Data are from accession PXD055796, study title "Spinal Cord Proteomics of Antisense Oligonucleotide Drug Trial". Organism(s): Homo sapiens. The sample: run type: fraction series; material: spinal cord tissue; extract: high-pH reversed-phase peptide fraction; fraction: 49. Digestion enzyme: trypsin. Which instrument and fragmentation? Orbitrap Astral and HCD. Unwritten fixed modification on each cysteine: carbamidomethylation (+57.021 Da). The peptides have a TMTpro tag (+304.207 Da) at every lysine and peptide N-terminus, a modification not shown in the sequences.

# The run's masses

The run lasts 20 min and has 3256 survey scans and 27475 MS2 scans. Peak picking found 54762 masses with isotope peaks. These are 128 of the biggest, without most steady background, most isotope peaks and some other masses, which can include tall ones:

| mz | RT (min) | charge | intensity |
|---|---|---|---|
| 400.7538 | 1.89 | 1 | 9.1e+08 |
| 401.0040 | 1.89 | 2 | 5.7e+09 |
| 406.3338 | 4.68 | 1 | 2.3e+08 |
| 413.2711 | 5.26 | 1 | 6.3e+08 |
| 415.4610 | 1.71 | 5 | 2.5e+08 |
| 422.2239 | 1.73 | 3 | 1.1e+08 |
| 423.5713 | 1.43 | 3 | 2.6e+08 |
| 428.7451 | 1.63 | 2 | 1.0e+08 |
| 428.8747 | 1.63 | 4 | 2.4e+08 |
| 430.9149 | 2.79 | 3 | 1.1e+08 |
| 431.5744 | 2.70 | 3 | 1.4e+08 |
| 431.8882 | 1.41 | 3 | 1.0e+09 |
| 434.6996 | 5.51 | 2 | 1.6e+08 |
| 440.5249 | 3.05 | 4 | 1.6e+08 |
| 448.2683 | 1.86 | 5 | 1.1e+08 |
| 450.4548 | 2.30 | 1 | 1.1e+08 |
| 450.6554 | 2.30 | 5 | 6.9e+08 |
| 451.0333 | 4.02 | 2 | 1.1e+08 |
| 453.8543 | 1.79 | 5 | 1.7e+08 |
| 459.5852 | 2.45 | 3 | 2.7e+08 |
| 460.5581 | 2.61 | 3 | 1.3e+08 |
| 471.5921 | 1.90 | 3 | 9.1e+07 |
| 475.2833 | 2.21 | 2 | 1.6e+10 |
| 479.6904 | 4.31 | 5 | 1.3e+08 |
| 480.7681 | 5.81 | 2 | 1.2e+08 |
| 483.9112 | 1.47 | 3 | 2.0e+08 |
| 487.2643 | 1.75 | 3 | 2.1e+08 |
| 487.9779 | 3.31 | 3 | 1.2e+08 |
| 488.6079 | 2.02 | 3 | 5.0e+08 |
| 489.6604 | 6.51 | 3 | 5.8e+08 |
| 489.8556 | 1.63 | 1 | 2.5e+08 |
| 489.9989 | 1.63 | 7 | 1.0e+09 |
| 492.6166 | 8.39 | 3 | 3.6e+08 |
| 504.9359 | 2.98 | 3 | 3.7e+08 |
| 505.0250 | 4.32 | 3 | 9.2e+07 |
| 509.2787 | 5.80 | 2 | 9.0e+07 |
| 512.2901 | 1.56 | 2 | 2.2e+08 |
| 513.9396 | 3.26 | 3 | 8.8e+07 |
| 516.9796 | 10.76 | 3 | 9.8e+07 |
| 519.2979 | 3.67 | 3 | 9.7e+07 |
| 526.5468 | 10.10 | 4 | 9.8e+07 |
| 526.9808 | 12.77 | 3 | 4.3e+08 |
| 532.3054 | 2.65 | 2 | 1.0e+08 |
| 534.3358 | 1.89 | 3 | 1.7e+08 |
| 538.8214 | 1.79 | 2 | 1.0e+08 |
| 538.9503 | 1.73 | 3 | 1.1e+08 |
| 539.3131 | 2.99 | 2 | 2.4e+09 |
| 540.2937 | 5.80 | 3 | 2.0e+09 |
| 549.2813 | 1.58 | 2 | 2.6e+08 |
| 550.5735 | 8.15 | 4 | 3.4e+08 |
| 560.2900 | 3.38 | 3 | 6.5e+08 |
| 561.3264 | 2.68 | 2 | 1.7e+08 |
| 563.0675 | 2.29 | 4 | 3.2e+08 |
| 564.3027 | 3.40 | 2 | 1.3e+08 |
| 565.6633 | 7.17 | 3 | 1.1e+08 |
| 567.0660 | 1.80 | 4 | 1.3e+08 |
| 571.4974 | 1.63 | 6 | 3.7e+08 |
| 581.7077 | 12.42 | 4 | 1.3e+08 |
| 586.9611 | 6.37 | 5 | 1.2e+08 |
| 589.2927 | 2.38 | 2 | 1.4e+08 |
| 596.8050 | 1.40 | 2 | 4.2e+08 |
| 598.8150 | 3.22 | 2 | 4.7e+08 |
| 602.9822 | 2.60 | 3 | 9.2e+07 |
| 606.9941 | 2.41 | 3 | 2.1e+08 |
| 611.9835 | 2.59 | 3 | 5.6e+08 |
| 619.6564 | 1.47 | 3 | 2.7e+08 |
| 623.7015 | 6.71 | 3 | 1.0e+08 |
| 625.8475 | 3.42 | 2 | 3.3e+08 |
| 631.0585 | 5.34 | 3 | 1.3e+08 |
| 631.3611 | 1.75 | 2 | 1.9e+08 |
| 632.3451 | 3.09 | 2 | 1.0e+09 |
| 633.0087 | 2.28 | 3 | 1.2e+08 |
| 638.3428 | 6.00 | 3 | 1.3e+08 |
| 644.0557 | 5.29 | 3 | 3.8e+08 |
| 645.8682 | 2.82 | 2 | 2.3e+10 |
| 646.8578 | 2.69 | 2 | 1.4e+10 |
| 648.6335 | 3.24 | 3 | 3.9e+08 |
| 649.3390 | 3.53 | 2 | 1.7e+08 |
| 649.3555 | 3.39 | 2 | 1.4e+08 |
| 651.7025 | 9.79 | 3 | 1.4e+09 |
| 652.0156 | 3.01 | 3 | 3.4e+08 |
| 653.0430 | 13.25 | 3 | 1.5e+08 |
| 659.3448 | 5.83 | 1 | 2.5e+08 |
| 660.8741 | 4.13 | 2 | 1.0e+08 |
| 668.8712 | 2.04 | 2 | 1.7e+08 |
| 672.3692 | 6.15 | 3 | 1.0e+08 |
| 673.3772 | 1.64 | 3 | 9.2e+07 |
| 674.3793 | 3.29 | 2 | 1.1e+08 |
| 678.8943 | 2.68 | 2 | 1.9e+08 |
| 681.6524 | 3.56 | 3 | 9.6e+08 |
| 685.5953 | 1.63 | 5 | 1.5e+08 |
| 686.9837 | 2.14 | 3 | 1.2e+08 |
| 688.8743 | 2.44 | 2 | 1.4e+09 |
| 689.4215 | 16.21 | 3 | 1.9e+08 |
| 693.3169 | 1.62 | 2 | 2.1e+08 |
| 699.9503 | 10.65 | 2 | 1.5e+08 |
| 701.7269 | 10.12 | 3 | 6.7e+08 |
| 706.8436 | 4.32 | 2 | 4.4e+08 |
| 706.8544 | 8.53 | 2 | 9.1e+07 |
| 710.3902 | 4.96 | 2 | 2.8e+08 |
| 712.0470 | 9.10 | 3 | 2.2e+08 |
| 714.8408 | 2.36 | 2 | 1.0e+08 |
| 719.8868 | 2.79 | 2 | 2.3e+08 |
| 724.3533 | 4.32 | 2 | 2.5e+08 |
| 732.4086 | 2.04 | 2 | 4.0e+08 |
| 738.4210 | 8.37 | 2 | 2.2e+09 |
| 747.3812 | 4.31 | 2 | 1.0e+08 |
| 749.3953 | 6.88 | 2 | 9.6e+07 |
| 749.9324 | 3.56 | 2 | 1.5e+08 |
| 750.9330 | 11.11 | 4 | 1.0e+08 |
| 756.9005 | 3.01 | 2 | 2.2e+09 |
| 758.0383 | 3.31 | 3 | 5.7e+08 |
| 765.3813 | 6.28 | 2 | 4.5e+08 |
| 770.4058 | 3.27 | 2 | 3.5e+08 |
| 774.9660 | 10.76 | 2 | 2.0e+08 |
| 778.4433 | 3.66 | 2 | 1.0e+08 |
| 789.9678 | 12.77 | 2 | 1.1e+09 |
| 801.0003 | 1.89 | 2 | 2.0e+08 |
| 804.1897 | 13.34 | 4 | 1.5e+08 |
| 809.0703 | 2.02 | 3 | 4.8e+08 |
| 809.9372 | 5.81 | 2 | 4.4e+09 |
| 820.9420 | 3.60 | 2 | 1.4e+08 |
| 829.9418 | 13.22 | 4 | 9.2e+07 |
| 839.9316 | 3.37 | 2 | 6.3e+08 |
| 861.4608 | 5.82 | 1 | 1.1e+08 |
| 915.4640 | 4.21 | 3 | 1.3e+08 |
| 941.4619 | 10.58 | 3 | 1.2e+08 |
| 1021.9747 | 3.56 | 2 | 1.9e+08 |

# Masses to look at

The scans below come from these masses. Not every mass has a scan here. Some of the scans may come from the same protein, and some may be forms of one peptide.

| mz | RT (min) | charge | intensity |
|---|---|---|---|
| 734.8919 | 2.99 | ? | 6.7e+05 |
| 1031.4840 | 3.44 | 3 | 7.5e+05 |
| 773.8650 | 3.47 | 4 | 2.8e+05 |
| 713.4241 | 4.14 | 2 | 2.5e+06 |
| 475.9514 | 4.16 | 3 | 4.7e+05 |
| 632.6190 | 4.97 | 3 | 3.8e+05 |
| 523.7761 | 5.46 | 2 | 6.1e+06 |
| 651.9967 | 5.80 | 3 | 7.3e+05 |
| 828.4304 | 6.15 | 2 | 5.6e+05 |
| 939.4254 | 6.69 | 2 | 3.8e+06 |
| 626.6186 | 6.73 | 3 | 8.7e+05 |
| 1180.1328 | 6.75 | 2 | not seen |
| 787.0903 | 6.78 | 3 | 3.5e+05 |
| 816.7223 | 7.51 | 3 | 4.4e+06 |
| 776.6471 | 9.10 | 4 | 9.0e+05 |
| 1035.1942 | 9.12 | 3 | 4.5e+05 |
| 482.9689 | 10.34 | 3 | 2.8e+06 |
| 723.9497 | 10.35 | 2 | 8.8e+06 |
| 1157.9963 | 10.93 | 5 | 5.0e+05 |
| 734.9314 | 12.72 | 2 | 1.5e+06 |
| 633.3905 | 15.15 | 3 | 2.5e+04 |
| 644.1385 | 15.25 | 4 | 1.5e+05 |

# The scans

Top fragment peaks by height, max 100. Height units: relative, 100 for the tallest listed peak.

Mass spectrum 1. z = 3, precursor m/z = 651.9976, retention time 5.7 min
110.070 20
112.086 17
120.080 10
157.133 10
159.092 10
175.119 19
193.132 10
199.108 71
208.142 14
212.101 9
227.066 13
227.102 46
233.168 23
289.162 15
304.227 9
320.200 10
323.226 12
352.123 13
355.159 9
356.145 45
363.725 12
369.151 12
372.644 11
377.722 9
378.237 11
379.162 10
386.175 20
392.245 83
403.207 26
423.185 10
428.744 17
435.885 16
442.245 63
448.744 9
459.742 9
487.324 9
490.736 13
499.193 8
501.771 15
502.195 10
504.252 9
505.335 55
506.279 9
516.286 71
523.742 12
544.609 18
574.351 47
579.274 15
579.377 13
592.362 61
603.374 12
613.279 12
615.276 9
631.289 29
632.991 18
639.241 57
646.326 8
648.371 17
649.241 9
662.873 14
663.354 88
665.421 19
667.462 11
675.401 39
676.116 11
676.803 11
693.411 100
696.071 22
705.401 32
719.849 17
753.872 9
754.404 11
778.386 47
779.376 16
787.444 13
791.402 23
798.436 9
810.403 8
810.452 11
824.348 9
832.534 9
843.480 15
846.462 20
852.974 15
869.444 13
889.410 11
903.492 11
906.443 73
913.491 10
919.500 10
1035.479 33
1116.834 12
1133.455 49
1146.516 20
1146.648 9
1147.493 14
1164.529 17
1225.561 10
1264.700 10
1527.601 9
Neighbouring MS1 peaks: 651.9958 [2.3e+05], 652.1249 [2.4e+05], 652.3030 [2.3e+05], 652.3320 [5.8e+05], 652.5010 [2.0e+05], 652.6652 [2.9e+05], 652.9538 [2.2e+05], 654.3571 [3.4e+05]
Call: SISTPEEQDFINNR
Estimated probability: 99%
Assignments: b4 at 693.411; y5 at 663.354; b1 at 392.245; y7 at 906.443; y4 at 516.286; TP internal at 199.108; b3 at 592.362; b2 at 505.335; b3-H2O at 574.351; y6 at 778.386; PE internal at 227.102; PEE internal at 356.145; b4-H2O at 675.401; y8 at 1035.479; y10^2+ at 631.289; y3 at 403.207; y3-NH3 at 386.175; y9-H2O at 1146.516; y1 at 175.119; y9 at 1164.529; R-NH3 immonium at 112.086; y2 at 289.162; y9-NH3 at 1147.493; y7-NH3 at 889.410; b6 at 919.500; F immonium at 120.080; b2-H2O at 487.324; p-NH3^3+ at 646.326

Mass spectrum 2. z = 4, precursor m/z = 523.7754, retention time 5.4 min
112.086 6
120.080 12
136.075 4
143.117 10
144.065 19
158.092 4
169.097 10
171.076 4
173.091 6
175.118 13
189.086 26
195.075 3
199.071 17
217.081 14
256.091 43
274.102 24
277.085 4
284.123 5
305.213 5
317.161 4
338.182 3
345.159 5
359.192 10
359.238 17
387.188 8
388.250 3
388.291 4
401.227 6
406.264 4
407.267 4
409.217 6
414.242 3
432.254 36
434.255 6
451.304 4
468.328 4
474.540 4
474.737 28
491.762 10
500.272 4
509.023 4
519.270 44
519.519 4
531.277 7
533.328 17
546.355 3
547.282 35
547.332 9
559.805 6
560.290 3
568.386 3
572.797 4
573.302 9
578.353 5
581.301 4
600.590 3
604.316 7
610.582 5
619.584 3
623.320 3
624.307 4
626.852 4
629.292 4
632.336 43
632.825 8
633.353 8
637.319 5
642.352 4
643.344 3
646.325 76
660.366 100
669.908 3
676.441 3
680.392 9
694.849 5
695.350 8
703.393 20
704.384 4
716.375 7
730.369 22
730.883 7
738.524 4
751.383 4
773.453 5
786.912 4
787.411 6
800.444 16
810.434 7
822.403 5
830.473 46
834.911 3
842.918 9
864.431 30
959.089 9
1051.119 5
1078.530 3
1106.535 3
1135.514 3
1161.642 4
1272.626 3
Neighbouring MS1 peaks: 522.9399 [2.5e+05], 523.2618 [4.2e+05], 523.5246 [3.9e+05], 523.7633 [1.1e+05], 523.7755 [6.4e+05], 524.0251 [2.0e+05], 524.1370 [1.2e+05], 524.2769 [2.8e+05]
Call: AGDREDITEPAICALR as its M+1 isotope
Estimated probability: 99%
Assignments: b9^2+ at 646.325; y4 at 519.270; b6^2+ at 474.737; b11^2+ at 730.369; y6 at 703.393; y3 at 359.238; y7 at 800.444; y1 at 175.118; b8-H2O^2+ 13C at 573.302; b10^2+ 13C at 695.350; b7^2+ at 531.277; b12^2+ 13C at 787.411; R-NH3 immonium at 112.086; AIC internal at 345.159; tag ion at 305.213; b10^2+ at 694.849; b9-H2O^2+ at 637.319; y1-NH3 at 158.092; b12^2+ at 786.912; b8-H2O^2+ at 572.797

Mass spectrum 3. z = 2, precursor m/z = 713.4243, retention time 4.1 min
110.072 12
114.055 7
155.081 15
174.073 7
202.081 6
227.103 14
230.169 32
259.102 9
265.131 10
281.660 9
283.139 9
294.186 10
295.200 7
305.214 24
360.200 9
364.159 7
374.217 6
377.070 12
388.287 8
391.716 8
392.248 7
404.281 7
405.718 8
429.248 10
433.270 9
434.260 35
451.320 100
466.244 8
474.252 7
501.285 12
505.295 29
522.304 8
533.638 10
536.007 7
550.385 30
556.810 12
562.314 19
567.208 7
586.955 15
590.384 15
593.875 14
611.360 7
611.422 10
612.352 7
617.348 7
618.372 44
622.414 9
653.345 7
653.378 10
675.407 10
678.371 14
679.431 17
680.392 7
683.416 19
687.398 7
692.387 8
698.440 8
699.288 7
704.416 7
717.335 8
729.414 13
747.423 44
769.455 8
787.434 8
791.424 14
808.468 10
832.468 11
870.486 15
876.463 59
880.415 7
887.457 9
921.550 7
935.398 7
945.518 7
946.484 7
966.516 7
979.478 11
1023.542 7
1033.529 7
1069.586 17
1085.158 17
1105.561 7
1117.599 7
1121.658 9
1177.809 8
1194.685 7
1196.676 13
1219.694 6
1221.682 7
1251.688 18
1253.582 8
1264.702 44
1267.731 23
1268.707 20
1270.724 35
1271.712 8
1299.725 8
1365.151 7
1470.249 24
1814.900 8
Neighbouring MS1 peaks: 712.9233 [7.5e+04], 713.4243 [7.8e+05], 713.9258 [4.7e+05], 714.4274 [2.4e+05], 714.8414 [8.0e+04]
Call: EAIEEVK
Estimated probability: 99%
Assignments: y1 at 451.320; b5 at 876.463; b3 at 618.372; b4 at 747.423; b1 at 434.260; y2 at 550.385; b2 at 505.295; tag ion at 305.214; y3 at 679.431; a3 at 590.384; b4-H2O at 729.414; y4 at 808.468; y5 at 921.550; p-H2O^2+ at 704.416

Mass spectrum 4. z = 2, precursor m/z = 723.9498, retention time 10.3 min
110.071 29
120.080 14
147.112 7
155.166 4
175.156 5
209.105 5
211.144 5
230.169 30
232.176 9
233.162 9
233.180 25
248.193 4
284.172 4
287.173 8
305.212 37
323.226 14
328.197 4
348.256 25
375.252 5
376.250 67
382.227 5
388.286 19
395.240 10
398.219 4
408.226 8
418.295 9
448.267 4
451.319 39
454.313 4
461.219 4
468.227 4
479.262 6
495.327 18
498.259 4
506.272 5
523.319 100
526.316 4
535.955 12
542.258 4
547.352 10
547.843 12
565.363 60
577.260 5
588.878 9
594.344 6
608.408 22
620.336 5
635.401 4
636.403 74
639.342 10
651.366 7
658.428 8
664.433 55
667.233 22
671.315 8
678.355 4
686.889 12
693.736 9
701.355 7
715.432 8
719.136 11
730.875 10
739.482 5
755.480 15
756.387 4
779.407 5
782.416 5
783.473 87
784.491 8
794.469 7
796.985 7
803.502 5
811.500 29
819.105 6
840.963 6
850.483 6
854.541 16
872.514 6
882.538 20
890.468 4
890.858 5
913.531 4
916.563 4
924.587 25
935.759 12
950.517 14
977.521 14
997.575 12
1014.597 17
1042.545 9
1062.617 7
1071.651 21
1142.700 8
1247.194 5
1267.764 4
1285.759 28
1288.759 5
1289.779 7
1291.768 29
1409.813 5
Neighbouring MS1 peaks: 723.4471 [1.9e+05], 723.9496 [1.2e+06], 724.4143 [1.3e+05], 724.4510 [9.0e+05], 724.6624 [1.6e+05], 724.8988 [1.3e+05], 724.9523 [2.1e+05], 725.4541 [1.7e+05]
Call: AFLFVNK
Estimated probability: 99%
Assignments: b2 at 523.319; b4 at 783.473; b3 at 636.403; b1 at 376.250; y2 at 565.363; y3 at 664.433; y1 at 451.319; tag ion at 305.212; y4 at 811.500; a1 at 348.256; y5 at 924.587; a3 at 608.408; y6 at 1071.651; b5 at 882.538; a2 at 495.327; a5 at 854.541; a4 at 755.480; F immonium at 120.080; y2-H2O at 547.352; FLF internal at 408.226; p-NH3^2+ at 715.432; y4-NH3 at 794.469

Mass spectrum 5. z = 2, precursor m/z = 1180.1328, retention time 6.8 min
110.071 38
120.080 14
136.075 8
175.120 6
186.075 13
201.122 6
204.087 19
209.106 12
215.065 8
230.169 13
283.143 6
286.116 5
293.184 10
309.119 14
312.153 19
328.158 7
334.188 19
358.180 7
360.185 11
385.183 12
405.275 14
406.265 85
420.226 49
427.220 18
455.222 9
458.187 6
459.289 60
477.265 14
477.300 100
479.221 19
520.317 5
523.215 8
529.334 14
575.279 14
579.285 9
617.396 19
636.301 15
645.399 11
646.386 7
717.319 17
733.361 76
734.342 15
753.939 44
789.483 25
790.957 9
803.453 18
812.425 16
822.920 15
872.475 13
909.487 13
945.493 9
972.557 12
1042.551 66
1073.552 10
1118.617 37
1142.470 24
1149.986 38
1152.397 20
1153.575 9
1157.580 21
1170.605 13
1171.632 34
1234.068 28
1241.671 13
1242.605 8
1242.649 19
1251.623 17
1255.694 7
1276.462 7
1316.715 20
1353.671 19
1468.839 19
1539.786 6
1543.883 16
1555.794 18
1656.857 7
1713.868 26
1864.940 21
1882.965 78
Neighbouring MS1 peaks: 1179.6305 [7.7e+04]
Call: TAPAGTSVQAQPVLPTDSASR as its M+1 isotope
Estimated probability: 99%
Assignments: b2 at 477.300; b1 at 406.265; y7 at 733.361; y10 at 1042.551; b2-H2O at 459.289; y4 at 420.226; b10-NH3 at 1171.632; y17 at 1713.868; y19-NH3 at 1864.940; b11 at 1316.715; a4 at 617.396; LPTD internal at 427.220; b6 at 803.453; y15 at 1555.794; y6 at 636.301; y12 at 1241.671; b7-H2O at 872.475; y11 at 1170.605; b4 at 645.399; y9 at 945.493; y11-NH3 at 1153.575; y16 at 1656.857; y1 at 175.120

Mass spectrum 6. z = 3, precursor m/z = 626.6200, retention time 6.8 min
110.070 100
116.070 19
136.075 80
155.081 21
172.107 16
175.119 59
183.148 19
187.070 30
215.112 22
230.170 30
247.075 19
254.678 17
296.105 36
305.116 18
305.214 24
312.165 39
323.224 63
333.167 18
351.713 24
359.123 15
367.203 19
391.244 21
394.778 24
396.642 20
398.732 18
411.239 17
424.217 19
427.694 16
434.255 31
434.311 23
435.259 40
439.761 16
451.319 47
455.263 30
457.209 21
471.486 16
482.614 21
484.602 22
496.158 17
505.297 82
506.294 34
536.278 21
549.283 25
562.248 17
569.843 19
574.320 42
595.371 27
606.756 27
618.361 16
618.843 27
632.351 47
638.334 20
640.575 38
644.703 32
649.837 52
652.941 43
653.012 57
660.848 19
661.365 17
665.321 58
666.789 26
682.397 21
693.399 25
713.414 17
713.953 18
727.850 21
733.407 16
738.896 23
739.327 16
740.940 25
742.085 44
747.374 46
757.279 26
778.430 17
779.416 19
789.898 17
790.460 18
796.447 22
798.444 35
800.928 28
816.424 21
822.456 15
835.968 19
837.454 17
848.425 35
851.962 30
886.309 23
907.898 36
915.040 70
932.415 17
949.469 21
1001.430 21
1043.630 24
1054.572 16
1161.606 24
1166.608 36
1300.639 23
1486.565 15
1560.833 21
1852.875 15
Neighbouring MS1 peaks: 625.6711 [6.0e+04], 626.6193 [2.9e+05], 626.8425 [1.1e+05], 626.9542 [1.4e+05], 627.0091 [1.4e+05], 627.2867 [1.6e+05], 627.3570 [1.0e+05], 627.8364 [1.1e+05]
Call: EACYGDMDGFPGVR
Estimated probability: 90%
Assignments: b2 at 505.297; Y immonium at 136.075; y1 at 175.119; b3 at 665.321; y6 at 632.351; y7 at 747.374; b1 at 434.255; tag ion at 305.214; y4-NH3 at 411.239

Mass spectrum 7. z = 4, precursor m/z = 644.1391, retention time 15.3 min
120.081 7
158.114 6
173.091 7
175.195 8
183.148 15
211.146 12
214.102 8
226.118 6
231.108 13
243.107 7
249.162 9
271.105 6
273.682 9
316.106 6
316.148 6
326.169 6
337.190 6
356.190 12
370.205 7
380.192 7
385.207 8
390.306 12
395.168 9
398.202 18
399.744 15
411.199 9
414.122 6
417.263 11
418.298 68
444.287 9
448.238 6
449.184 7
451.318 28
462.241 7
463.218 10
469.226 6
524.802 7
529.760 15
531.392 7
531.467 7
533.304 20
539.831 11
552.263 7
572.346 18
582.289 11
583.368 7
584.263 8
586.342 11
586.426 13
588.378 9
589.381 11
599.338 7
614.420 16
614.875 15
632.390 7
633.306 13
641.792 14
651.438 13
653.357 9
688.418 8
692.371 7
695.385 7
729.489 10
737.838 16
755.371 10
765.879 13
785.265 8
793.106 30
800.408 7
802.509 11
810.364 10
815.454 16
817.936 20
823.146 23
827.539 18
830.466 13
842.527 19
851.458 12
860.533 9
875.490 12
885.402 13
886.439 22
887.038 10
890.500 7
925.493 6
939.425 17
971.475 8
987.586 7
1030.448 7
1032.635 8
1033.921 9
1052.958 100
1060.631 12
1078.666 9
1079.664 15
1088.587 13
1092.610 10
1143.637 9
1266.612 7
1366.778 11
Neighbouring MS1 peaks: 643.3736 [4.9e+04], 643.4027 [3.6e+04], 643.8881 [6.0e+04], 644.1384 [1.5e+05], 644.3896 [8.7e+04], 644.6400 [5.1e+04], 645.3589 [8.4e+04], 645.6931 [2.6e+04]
Call: LPVIDPISGNALYILTHK as its M+1 isotope
Estimated probability: 85%
Lower-ranked matches: something else (15%)
Assignments: b1 at 418.298; y1 at 451.318; b5 at 842.527; b3 at 614.420; y6 13C at 1079.664; a3 at 586.426; a1 at 390.306; y6^2+ at 539.831; y2 13C at 589.381; y4 at 802.509; y2 at 588.378; y6 at 1078.666

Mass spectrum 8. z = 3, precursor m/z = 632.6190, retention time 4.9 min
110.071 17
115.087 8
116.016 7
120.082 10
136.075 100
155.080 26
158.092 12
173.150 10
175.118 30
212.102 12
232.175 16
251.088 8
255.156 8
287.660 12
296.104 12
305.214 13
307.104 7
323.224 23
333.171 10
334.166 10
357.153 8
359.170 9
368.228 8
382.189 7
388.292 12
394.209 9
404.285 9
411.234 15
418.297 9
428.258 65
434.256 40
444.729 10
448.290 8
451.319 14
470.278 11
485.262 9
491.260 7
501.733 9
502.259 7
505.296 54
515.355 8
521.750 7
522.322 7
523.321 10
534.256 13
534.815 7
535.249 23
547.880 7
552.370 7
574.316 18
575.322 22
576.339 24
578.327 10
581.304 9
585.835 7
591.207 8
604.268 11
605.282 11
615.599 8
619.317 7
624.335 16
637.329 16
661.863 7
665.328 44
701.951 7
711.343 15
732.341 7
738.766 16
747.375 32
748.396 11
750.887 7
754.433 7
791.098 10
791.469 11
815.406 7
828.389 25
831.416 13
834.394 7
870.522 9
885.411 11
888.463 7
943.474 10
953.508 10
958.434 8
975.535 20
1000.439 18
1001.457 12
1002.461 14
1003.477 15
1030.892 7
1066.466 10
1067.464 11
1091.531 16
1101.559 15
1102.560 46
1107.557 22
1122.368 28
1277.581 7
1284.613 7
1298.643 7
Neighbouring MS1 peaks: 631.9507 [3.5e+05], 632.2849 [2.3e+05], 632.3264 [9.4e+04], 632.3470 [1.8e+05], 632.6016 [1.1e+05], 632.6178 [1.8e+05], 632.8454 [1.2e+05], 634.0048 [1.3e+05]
Call: EACYGDM(ox)DGFPGVR as its M+2 isotope
Estimated probability: 99%
Assignments: Y immonium at 136.075; y4 at 428.258; b2 at 505.296; b3 at 665.328; b1 at 434.256; y7 at 747.375; y1 at 175.118; b4 at 828.389; y5 at 575.322; b6 at 1000.439; a3 at 637.329; y4-NH3 at 411.234; y10-CH4SO at 1002.461; tag ion at 305.214; y1-NH3 at 158.092; y10 13C at 1067.464; b5 at 885.411; y10 at 1066.466; F immonium at 120.082; GFPG internal at 359.170

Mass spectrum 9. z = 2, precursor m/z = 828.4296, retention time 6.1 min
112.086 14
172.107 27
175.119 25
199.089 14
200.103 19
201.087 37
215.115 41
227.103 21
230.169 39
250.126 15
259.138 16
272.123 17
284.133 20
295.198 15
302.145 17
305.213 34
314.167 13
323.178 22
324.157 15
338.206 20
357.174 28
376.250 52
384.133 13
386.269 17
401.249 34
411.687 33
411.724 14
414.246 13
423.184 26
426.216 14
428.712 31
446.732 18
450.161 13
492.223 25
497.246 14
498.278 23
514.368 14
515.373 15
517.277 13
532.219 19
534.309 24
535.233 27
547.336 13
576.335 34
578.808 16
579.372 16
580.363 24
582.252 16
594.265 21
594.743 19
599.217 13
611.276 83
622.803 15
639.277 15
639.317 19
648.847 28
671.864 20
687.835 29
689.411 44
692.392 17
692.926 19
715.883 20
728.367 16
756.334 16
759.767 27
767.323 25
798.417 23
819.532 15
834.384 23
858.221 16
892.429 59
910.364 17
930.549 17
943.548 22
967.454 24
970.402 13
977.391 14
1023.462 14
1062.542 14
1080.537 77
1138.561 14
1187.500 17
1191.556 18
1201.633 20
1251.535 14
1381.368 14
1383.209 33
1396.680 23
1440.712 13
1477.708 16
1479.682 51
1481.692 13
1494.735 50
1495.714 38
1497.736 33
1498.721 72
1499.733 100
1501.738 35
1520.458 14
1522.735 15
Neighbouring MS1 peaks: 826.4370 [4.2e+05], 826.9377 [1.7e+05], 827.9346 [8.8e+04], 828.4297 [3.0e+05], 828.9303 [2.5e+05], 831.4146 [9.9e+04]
Call: AAELLQDEYSGR
Estimated probability: 99%
Assignments: y5 at 611.276; y9 at 1080.537; b1 at 376.250; b4 at 689.411; y2-NH3 at 215.115; b3 at 576.335; tag ion at 305.213; y1 at 175.119; y8 at 967.454; y10-H2O at 1191.556; b6 at 930.549; y3-NH3 at 302.145; R-NH3 immonium at 112.086; y9-H2O at 1062.542

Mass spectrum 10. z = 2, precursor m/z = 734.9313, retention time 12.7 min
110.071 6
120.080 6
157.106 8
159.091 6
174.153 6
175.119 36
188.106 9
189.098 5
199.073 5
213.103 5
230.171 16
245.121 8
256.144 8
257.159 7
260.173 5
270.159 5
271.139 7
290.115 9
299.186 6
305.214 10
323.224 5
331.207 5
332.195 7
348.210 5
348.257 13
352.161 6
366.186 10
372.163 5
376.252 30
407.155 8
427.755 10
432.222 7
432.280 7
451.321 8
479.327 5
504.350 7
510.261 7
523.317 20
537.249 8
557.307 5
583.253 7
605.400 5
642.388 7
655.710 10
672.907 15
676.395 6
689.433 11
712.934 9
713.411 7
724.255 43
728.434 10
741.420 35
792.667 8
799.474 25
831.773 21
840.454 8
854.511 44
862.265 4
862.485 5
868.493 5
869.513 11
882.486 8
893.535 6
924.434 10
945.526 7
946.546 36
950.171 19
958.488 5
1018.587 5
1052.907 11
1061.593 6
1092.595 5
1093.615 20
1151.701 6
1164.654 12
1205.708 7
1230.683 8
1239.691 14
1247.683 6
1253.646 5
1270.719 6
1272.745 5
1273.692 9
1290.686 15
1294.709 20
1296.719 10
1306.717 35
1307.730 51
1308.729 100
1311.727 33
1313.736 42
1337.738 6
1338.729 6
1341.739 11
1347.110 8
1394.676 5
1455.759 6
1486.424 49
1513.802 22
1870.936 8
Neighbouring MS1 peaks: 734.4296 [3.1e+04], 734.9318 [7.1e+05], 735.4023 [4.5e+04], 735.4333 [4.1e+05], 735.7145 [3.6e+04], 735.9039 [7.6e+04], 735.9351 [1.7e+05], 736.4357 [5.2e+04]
Call: AFFALVANGVR
Estimated probability: 99%
Assignments: b5 at 854.511; y9 at 946.546; y1 at 175.119; b4 at 741.420; b1 at 376.252; y8 at 799.474; b2 at 523.317; y10 at 1093.615; a1 at 348.257; y7 at 728.434; tag ion at 305.214; y1-H2O at 157.106; FAL internal at 332.195; NGV internal at 271.139; a3 at 642.388; y2-NH3 at 257.159; F immonium at 120.080; y3 at 331.207

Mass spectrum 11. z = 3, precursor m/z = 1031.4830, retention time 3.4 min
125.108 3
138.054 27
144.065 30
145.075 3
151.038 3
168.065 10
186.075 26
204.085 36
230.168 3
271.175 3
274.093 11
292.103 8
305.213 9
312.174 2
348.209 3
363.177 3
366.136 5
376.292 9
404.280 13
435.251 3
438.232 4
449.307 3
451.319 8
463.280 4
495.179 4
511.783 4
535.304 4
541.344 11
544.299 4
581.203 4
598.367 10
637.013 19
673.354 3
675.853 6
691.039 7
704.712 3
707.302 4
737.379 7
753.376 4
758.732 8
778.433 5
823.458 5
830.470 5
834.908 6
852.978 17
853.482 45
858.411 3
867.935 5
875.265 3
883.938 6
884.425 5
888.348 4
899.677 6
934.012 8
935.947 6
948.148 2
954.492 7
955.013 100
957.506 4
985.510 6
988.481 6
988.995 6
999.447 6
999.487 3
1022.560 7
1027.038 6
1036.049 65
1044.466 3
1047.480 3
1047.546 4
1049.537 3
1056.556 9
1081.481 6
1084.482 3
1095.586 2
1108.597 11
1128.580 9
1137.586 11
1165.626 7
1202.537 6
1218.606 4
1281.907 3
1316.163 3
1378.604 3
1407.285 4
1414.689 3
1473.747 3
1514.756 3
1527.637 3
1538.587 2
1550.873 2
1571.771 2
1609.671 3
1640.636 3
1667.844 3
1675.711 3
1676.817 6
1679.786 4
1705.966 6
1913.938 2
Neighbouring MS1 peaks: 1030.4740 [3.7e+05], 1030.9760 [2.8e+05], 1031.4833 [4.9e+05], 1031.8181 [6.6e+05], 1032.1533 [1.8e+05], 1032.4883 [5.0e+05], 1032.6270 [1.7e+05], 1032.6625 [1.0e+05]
Call: VHGPPTETLPTPR plus O-linked sugar of composition HexNAc3Hex3NeuAc1 (+1386.492 Da), site not determined
Estimated probability: 90%
Assignments: Y1^2+ at 955.013; Y0^2+ at 853.482; ox HexNAc at 204.085; ox HexNAc fragment at 144.065; ox HexNAc fragment at 138.054; ox HexNAc-H2O at 186.075; Y1^3+ at 637.013; b1 at 404.280; ox NeuAc-H2O at 274.093; y10 at 1108.597; b2 at 541.344; ox HexNAc-2H2O at 168.065; b3 at 598.367; a1 at 376.292; tag ion at 305.213; ox NeuAc at 292.103; b7 at 1022.560; y11 at 1165.626; Y0 at 1705.966; ox HexHexNAc at 366.136; b7^2+ at 511.783; b2^2+ at 271.175; b4^2+ at 348.209

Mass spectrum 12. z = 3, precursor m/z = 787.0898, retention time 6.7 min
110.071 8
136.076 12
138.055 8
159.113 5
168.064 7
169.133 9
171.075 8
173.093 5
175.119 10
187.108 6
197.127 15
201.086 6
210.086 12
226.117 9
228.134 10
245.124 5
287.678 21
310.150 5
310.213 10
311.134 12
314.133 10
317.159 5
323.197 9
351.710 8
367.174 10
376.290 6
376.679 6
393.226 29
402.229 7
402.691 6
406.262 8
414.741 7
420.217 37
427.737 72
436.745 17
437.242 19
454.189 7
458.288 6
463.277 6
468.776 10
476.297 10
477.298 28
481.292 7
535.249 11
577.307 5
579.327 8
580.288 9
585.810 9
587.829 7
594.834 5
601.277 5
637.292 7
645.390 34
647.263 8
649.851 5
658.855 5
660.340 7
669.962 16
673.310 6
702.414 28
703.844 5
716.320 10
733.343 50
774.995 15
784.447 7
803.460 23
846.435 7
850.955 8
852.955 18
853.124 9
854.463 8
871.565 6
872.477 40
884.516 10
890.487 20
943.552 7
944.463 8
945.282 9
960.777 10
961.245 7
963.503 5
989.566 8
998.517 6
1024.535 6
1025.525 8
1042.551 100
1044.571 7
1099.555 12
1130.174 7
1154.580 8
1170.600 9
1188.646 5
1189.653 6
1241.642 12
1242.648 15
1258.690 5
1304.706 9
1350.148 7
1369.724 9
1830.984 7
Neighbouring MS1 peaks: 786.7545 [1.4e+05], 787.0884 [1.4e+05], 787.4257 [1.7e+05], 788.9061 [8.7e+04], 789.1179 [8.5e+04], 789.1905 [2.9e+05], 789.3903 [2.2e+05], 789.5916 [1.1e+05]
Call: TAPAGTSVQAQPVLPTDSASR as its M+1 isotope
Estimated probability: 99%
Assignments: y10 at 1042.551; y7 at 733.343; b7-H2O at 872.477; y4 at 420.217; b4 at 645.390; b2 at 477.298; b5 at 702.414; b6 at 803.460; b7 at 890.487; PV internal at 197.127; y12 13C at 1242.648; y12 at 1241.642; y5 at 535.249; y7^2+ at 367.174; y1 at 175.119; PVL internal at 310.213; VQ internal at 228.134; y7-NH3 at 716.320; PTD internal at 314.133; PV-CO internal at 169.133; y13 at 1369.724; QP internal at 226.117; y11 at 1170.600; y11^2+ at 585.810; b1 at 406.262; y10-NH3 at 1025.525; b8 at 989.566; y8 at 846.435; y10-H2O at 1024.535; SV internal at 187.108; b10 13C at 1189.653; SV-CO internal at 159.113; y2-NH3 at 245.124; b10 at 1188.646; y11-NH3^2+ at 577.307

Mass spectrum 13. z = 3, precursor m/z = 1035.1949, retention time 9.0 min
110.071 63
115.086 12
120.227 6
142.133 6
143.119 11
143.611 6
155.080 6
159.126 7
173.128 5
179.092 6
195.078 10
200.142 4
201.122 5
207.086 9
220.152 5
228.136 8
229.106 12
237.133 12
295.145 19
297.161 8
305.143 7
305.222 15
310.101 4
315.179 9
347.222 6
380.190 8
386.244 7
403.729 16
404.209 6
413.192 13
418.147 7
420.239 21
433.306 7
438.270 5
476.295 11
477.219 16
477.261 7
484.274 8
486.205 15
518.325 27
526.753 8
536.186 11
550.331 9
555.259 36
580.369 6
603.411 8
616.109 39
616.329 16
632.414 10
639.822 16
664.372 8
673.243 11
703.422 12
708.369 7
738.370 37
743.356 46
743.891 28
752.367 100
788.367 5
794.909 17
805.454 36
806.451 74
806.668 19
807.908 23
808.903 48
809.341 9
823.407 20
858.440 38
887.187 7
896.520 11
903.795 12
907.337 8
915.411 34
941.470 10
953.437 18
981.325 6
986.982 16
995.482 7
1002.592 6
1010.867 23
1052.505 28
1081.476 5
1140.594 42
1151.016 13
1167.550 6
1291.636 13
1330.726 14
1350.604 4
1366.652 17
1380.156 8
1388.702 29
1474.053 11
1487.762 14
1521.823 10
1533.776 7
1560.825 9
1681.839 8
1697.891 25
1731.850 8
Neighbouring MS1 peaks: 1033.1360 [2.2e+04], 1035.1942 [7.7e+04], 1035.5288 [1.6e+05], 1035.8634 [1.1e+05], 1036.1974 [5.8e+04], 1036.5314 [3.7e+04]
Call: DTSSEEVNLSHIVPCEPVPEEK
Estimated probability: 99%
Assignments: b11^2+ at 752.367; y4 at 806.451; H immonium at 110.071; b12^2+ at 808.903; b11-H2O^2+ at 743.356; y17^2+ at 1140.594; b13^2+ at 858.440; y9 at 1388.702; b7 at 1052.505; b13-H2O at 1697.891; b1 at 420.239; b6 at 953.437; b10 at 1366.652; y4^2+ at 403.729; b15^2+ at 986.982; y10 at 1487.762; y8 at 1291.636; y1-H2O at 433.306; y6 at 1002.592; y2 at 580.369

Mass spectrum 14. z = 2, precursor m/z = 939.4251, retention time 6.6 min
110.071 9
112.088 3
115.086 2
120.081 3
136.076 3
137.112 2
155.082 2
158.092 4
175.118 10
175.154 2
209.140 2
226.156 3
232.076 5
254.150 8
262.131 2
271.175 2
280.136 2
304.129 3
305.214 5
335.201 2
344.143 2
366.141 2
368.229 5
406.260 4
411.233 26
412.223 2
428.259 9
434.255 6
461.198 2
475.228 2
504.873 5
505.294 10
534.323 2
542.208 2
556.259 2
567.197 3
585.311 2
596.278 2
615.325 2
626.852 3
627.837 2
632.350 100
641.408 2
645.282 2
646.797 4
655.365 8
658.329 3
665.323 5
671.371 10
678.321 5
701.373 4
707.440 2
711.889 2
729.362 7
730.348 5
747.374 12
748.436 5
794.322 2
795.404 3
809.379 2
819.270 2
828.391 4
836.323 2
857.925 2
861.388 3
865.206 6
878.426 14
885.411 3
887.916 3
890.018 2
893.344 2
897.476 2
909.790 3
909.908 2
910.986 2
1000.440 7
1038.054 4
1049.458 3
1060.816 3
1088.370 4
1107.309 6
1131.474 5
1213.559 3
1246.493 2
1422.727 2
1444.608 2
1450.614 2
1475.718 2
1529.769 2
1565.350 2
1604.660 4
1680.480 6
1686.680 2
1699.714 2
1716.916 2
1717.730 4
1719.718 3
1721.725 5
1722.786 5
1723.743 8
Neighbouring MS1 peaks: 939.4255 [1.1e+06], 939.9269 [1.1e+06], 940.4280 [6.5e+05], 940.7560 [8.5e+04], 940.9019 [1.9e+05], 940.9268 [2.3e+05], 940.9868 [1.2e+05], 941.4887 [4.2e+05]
The same neutral mass as scan 6, in a different charge state and at about the same time. The peaks in common include scan 6's b1, b2, b3, y1, y6 and y7.
Call: EACYGDMDGFPGVR
Estimated probability: 99%
Assignments: y6 at 632.350; y4-NH3 at 411.233; y8 at 878.426; y7 at 747.374; b2 at 505.294; y1 at 175.118; y4 at 428.259; PGV internal at 254.150; y7-H2O at 729.362; b6 at 1000.440; b1 at 434.255; b3 at 665.323; y7-NH3 at 730.348; AC internal at 232.076; tag ion at 305.214; b7 at 1131.474; y1-NH3 at 158.092; a1 at 406.260; b12 at 1604.660; b4 at 828.391; b5 at 885.411; y8-NH3 at 861.388; F immonium at 120.081; R-NH3 immonium at 112.088; Y immonium at 136.076; b8 at 1246.493; y13 at 1444.608; b10 at 1450.614; PG internal at 155.082; y6-NH3 at 615.325

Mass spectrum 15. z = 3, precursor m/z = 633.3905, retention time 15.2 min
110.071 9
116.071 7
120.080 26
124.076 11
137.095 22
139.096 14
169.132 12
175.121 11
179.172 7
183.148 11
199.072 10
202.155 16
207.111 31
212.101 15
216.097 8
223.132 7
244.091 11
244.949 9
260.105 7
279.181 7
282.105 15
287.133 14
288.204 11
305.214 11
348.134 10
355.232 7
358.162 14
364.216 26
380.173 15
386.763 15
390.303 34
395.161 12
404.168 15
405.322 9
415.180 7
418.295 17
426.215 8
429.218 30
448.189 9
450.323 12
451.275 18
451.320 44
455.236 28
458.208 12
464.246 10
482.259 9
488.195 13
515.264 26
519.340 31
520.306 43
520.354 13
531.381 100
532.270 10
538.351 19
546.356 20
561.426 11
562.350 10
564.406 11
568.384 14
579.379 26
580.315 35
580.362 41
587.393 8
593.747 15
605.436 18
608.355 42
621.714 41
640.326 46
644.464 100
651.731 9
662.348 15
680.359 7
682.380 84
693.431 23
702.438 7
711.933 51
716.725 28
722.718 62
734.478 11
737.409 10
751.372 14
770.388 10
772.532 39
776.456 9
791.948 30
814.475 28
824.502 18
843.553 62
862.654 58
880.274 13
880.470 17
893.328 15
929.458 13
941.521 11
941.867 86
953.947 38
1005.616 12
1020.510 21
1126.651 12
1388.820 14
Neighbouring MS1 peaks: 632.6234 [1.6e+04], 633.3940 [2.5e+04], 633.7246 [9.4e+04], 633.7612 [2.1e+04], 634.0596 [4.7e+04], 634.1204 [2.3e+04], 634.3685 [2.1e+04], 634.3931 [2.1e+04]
Call: LLLQAIQSFEK
Estimated probability: 99%
Assignments: b3 at 644.464; b2 at 531.381; b5 at 843.553; y1 at 451.320; y2 at 580.362; b4 at 772.532; a1 at 390.303; y4 at 814.475; y3^2+ at 364.216; F immonium at 120.080; b1 at 418.295; y7 at 1126.651; tag ion at 305.214; y2-H2O at 562.350; LLQ internal at 355.232

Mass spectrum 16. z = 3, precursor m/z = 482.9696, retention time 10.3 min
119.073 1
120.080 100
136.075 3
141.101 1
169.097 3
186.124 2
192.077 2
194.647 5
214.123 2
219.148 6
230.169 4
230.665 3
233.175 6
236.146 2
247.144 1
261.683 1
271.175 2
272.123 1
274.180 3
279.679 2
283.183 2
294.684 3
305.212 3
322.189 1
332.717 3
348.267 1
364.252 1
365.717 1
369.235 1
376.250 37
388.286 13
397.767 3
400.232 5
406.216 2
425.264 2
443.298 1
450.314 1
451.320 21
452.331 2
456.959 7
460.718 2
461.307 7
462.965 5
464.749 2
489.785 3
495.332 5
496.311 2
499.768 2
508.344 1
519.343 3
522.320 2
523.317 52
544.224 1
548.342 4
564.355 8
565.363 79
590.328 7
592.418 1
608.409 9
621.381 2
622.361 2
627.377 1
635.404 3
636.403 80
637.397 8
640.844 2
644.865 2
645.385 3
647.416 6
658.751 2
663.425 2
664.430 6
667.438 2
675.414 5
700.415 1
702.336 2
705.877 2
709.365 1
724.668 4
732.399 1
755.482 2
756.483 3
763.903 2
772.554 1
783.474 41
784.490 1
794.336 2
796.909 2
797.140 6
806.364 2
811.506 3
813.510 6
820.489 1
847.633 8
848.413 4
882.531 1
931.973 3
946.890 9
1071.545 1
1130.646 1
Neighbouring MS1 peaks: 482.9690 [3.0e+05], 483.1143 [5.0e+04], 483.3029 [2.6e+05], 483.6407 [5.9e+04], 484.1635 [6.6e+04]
Same neutral mass as scan 4, at another charge and at about the same time. Recurring here: scan 4's b2, b3, b4, b5, y1, y2, y3 and y4.
Call: AFLFVNK
Estimated probability: 98%
Assignments: F immonium at 120.080; b3 at 636.403; y2 at 565.363; b2 at 523.317; b4 at 783.474; b1 at 376.250; y1 at 451.320; a3 at 608.409; FV-CO internal at 219.148; y3-NH3 at 647.416; y3 at 664.430; a2 at 495.332; y2-NH3 at 548.342; tag ion at 305.212; y3^2+ at 332.717; y4 at 811.506; y2^2+ at 283.183; b5 at 882.531; FV internal at 247.144

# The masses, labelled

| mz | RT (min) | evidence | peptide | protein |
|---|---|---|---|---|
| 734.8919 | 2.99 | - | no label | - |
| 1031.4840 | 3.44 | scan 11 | VHGPPTETLPTPR, carrying O-linked sugar of composition HexNAc3Hex3NeuAc1 (+1386.492 Da) at an undetermined site | BCAN |
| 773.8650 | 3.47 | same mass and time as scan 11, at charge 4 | VHGPPTETLPTPR, carrying O-linked sugar of composition HexNAc3Hex3NeuAc1 (+1386.492 Da) at an undetermined site | BCAN |
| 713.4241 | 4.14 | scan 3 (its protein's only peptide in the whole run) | EAIEEVK | GRHPR (or a close relative) (rests on one peptide) |
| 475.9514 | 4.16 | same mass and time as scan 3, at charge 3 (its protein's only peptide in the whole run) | EAIEEVK | GRHPR (or a close relative) (rests on one peptide) |
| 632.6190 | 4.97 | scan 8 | EACYGDM(ox)DGFPGVR as its M+2 isotope | BCAN |
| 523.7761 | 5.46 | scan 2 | AGDREDITEPAICALR as its M+1 isotope | CTNNB1 |
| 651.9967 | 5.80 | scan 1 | SISTPEEQDFINNR | BCAN |
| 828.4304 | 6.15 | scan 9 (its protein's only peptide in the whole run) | AAELLQDEYSGR | MSTO1 (rests on one peptide) |
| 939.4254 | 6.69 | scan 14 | EACYGDMDGFPGVR | BCAN |
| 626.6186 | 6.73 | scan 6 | EACYGDMDGFPGVR | BCAN |
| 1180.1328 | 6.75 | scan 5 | TAPAGTSVQAQPVLPTDSASR as its M+1 isotope | BCAN |
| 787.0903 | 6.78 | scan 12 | TAPAGTSVQAQPVLPTDSASR as its M+1 isotope | BCAN |
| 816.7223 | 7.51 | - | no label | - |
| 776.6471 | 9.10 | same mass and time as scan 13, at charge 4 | DTSSEEVNLSHIVPCEPVPEEK | SPART |
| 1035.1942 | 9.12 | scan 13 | DTSSEEVNLSHIVPCEPVPEEK | SPART |
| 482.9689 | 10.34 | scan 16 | AFLFVNK | SPART |
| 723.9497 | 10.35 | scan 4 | AFLFVNK | SPART |
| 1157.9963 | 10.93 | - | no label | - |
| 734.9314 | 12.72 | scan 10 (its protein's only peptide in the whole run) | AFFALVANGVR | PRKAG2 (or a close relative) (rests on one peptide) |
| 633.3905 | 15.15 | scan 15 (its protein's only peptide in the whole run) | LLLQAIQSFEK | IKBKB (rests on one peptide) |
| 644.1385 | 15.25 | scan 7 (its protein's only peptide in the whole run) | LPVIDPISGNALYILTHK as its M+1 isotope | PRKAG2 (rests on one peptide) |

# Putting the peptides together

- Scans 1, 5, 6, 8, 11, 12 and 14: 4 peptides of Brevican core protein (BCAN, Q96GW7). These scans cover residues 222-235, 535-547, 618-638 and 725-738 of its 911 residues.
- Scans 4, 13 and 16: 2 peptides of Spartin (SPART, Q8N0X7). These scans cover residues 23-29 and 391-412 of its 666 residues.
- Scans 7 and 10: 2 peptides of 5'-AMP-activated protein kinase subunit gamma-2 (PRKAG2, Q9UGJ0). These scans cover residues 292-302 and 385-402 of its 569 residues. 1 of the peptides could also come from a close relative.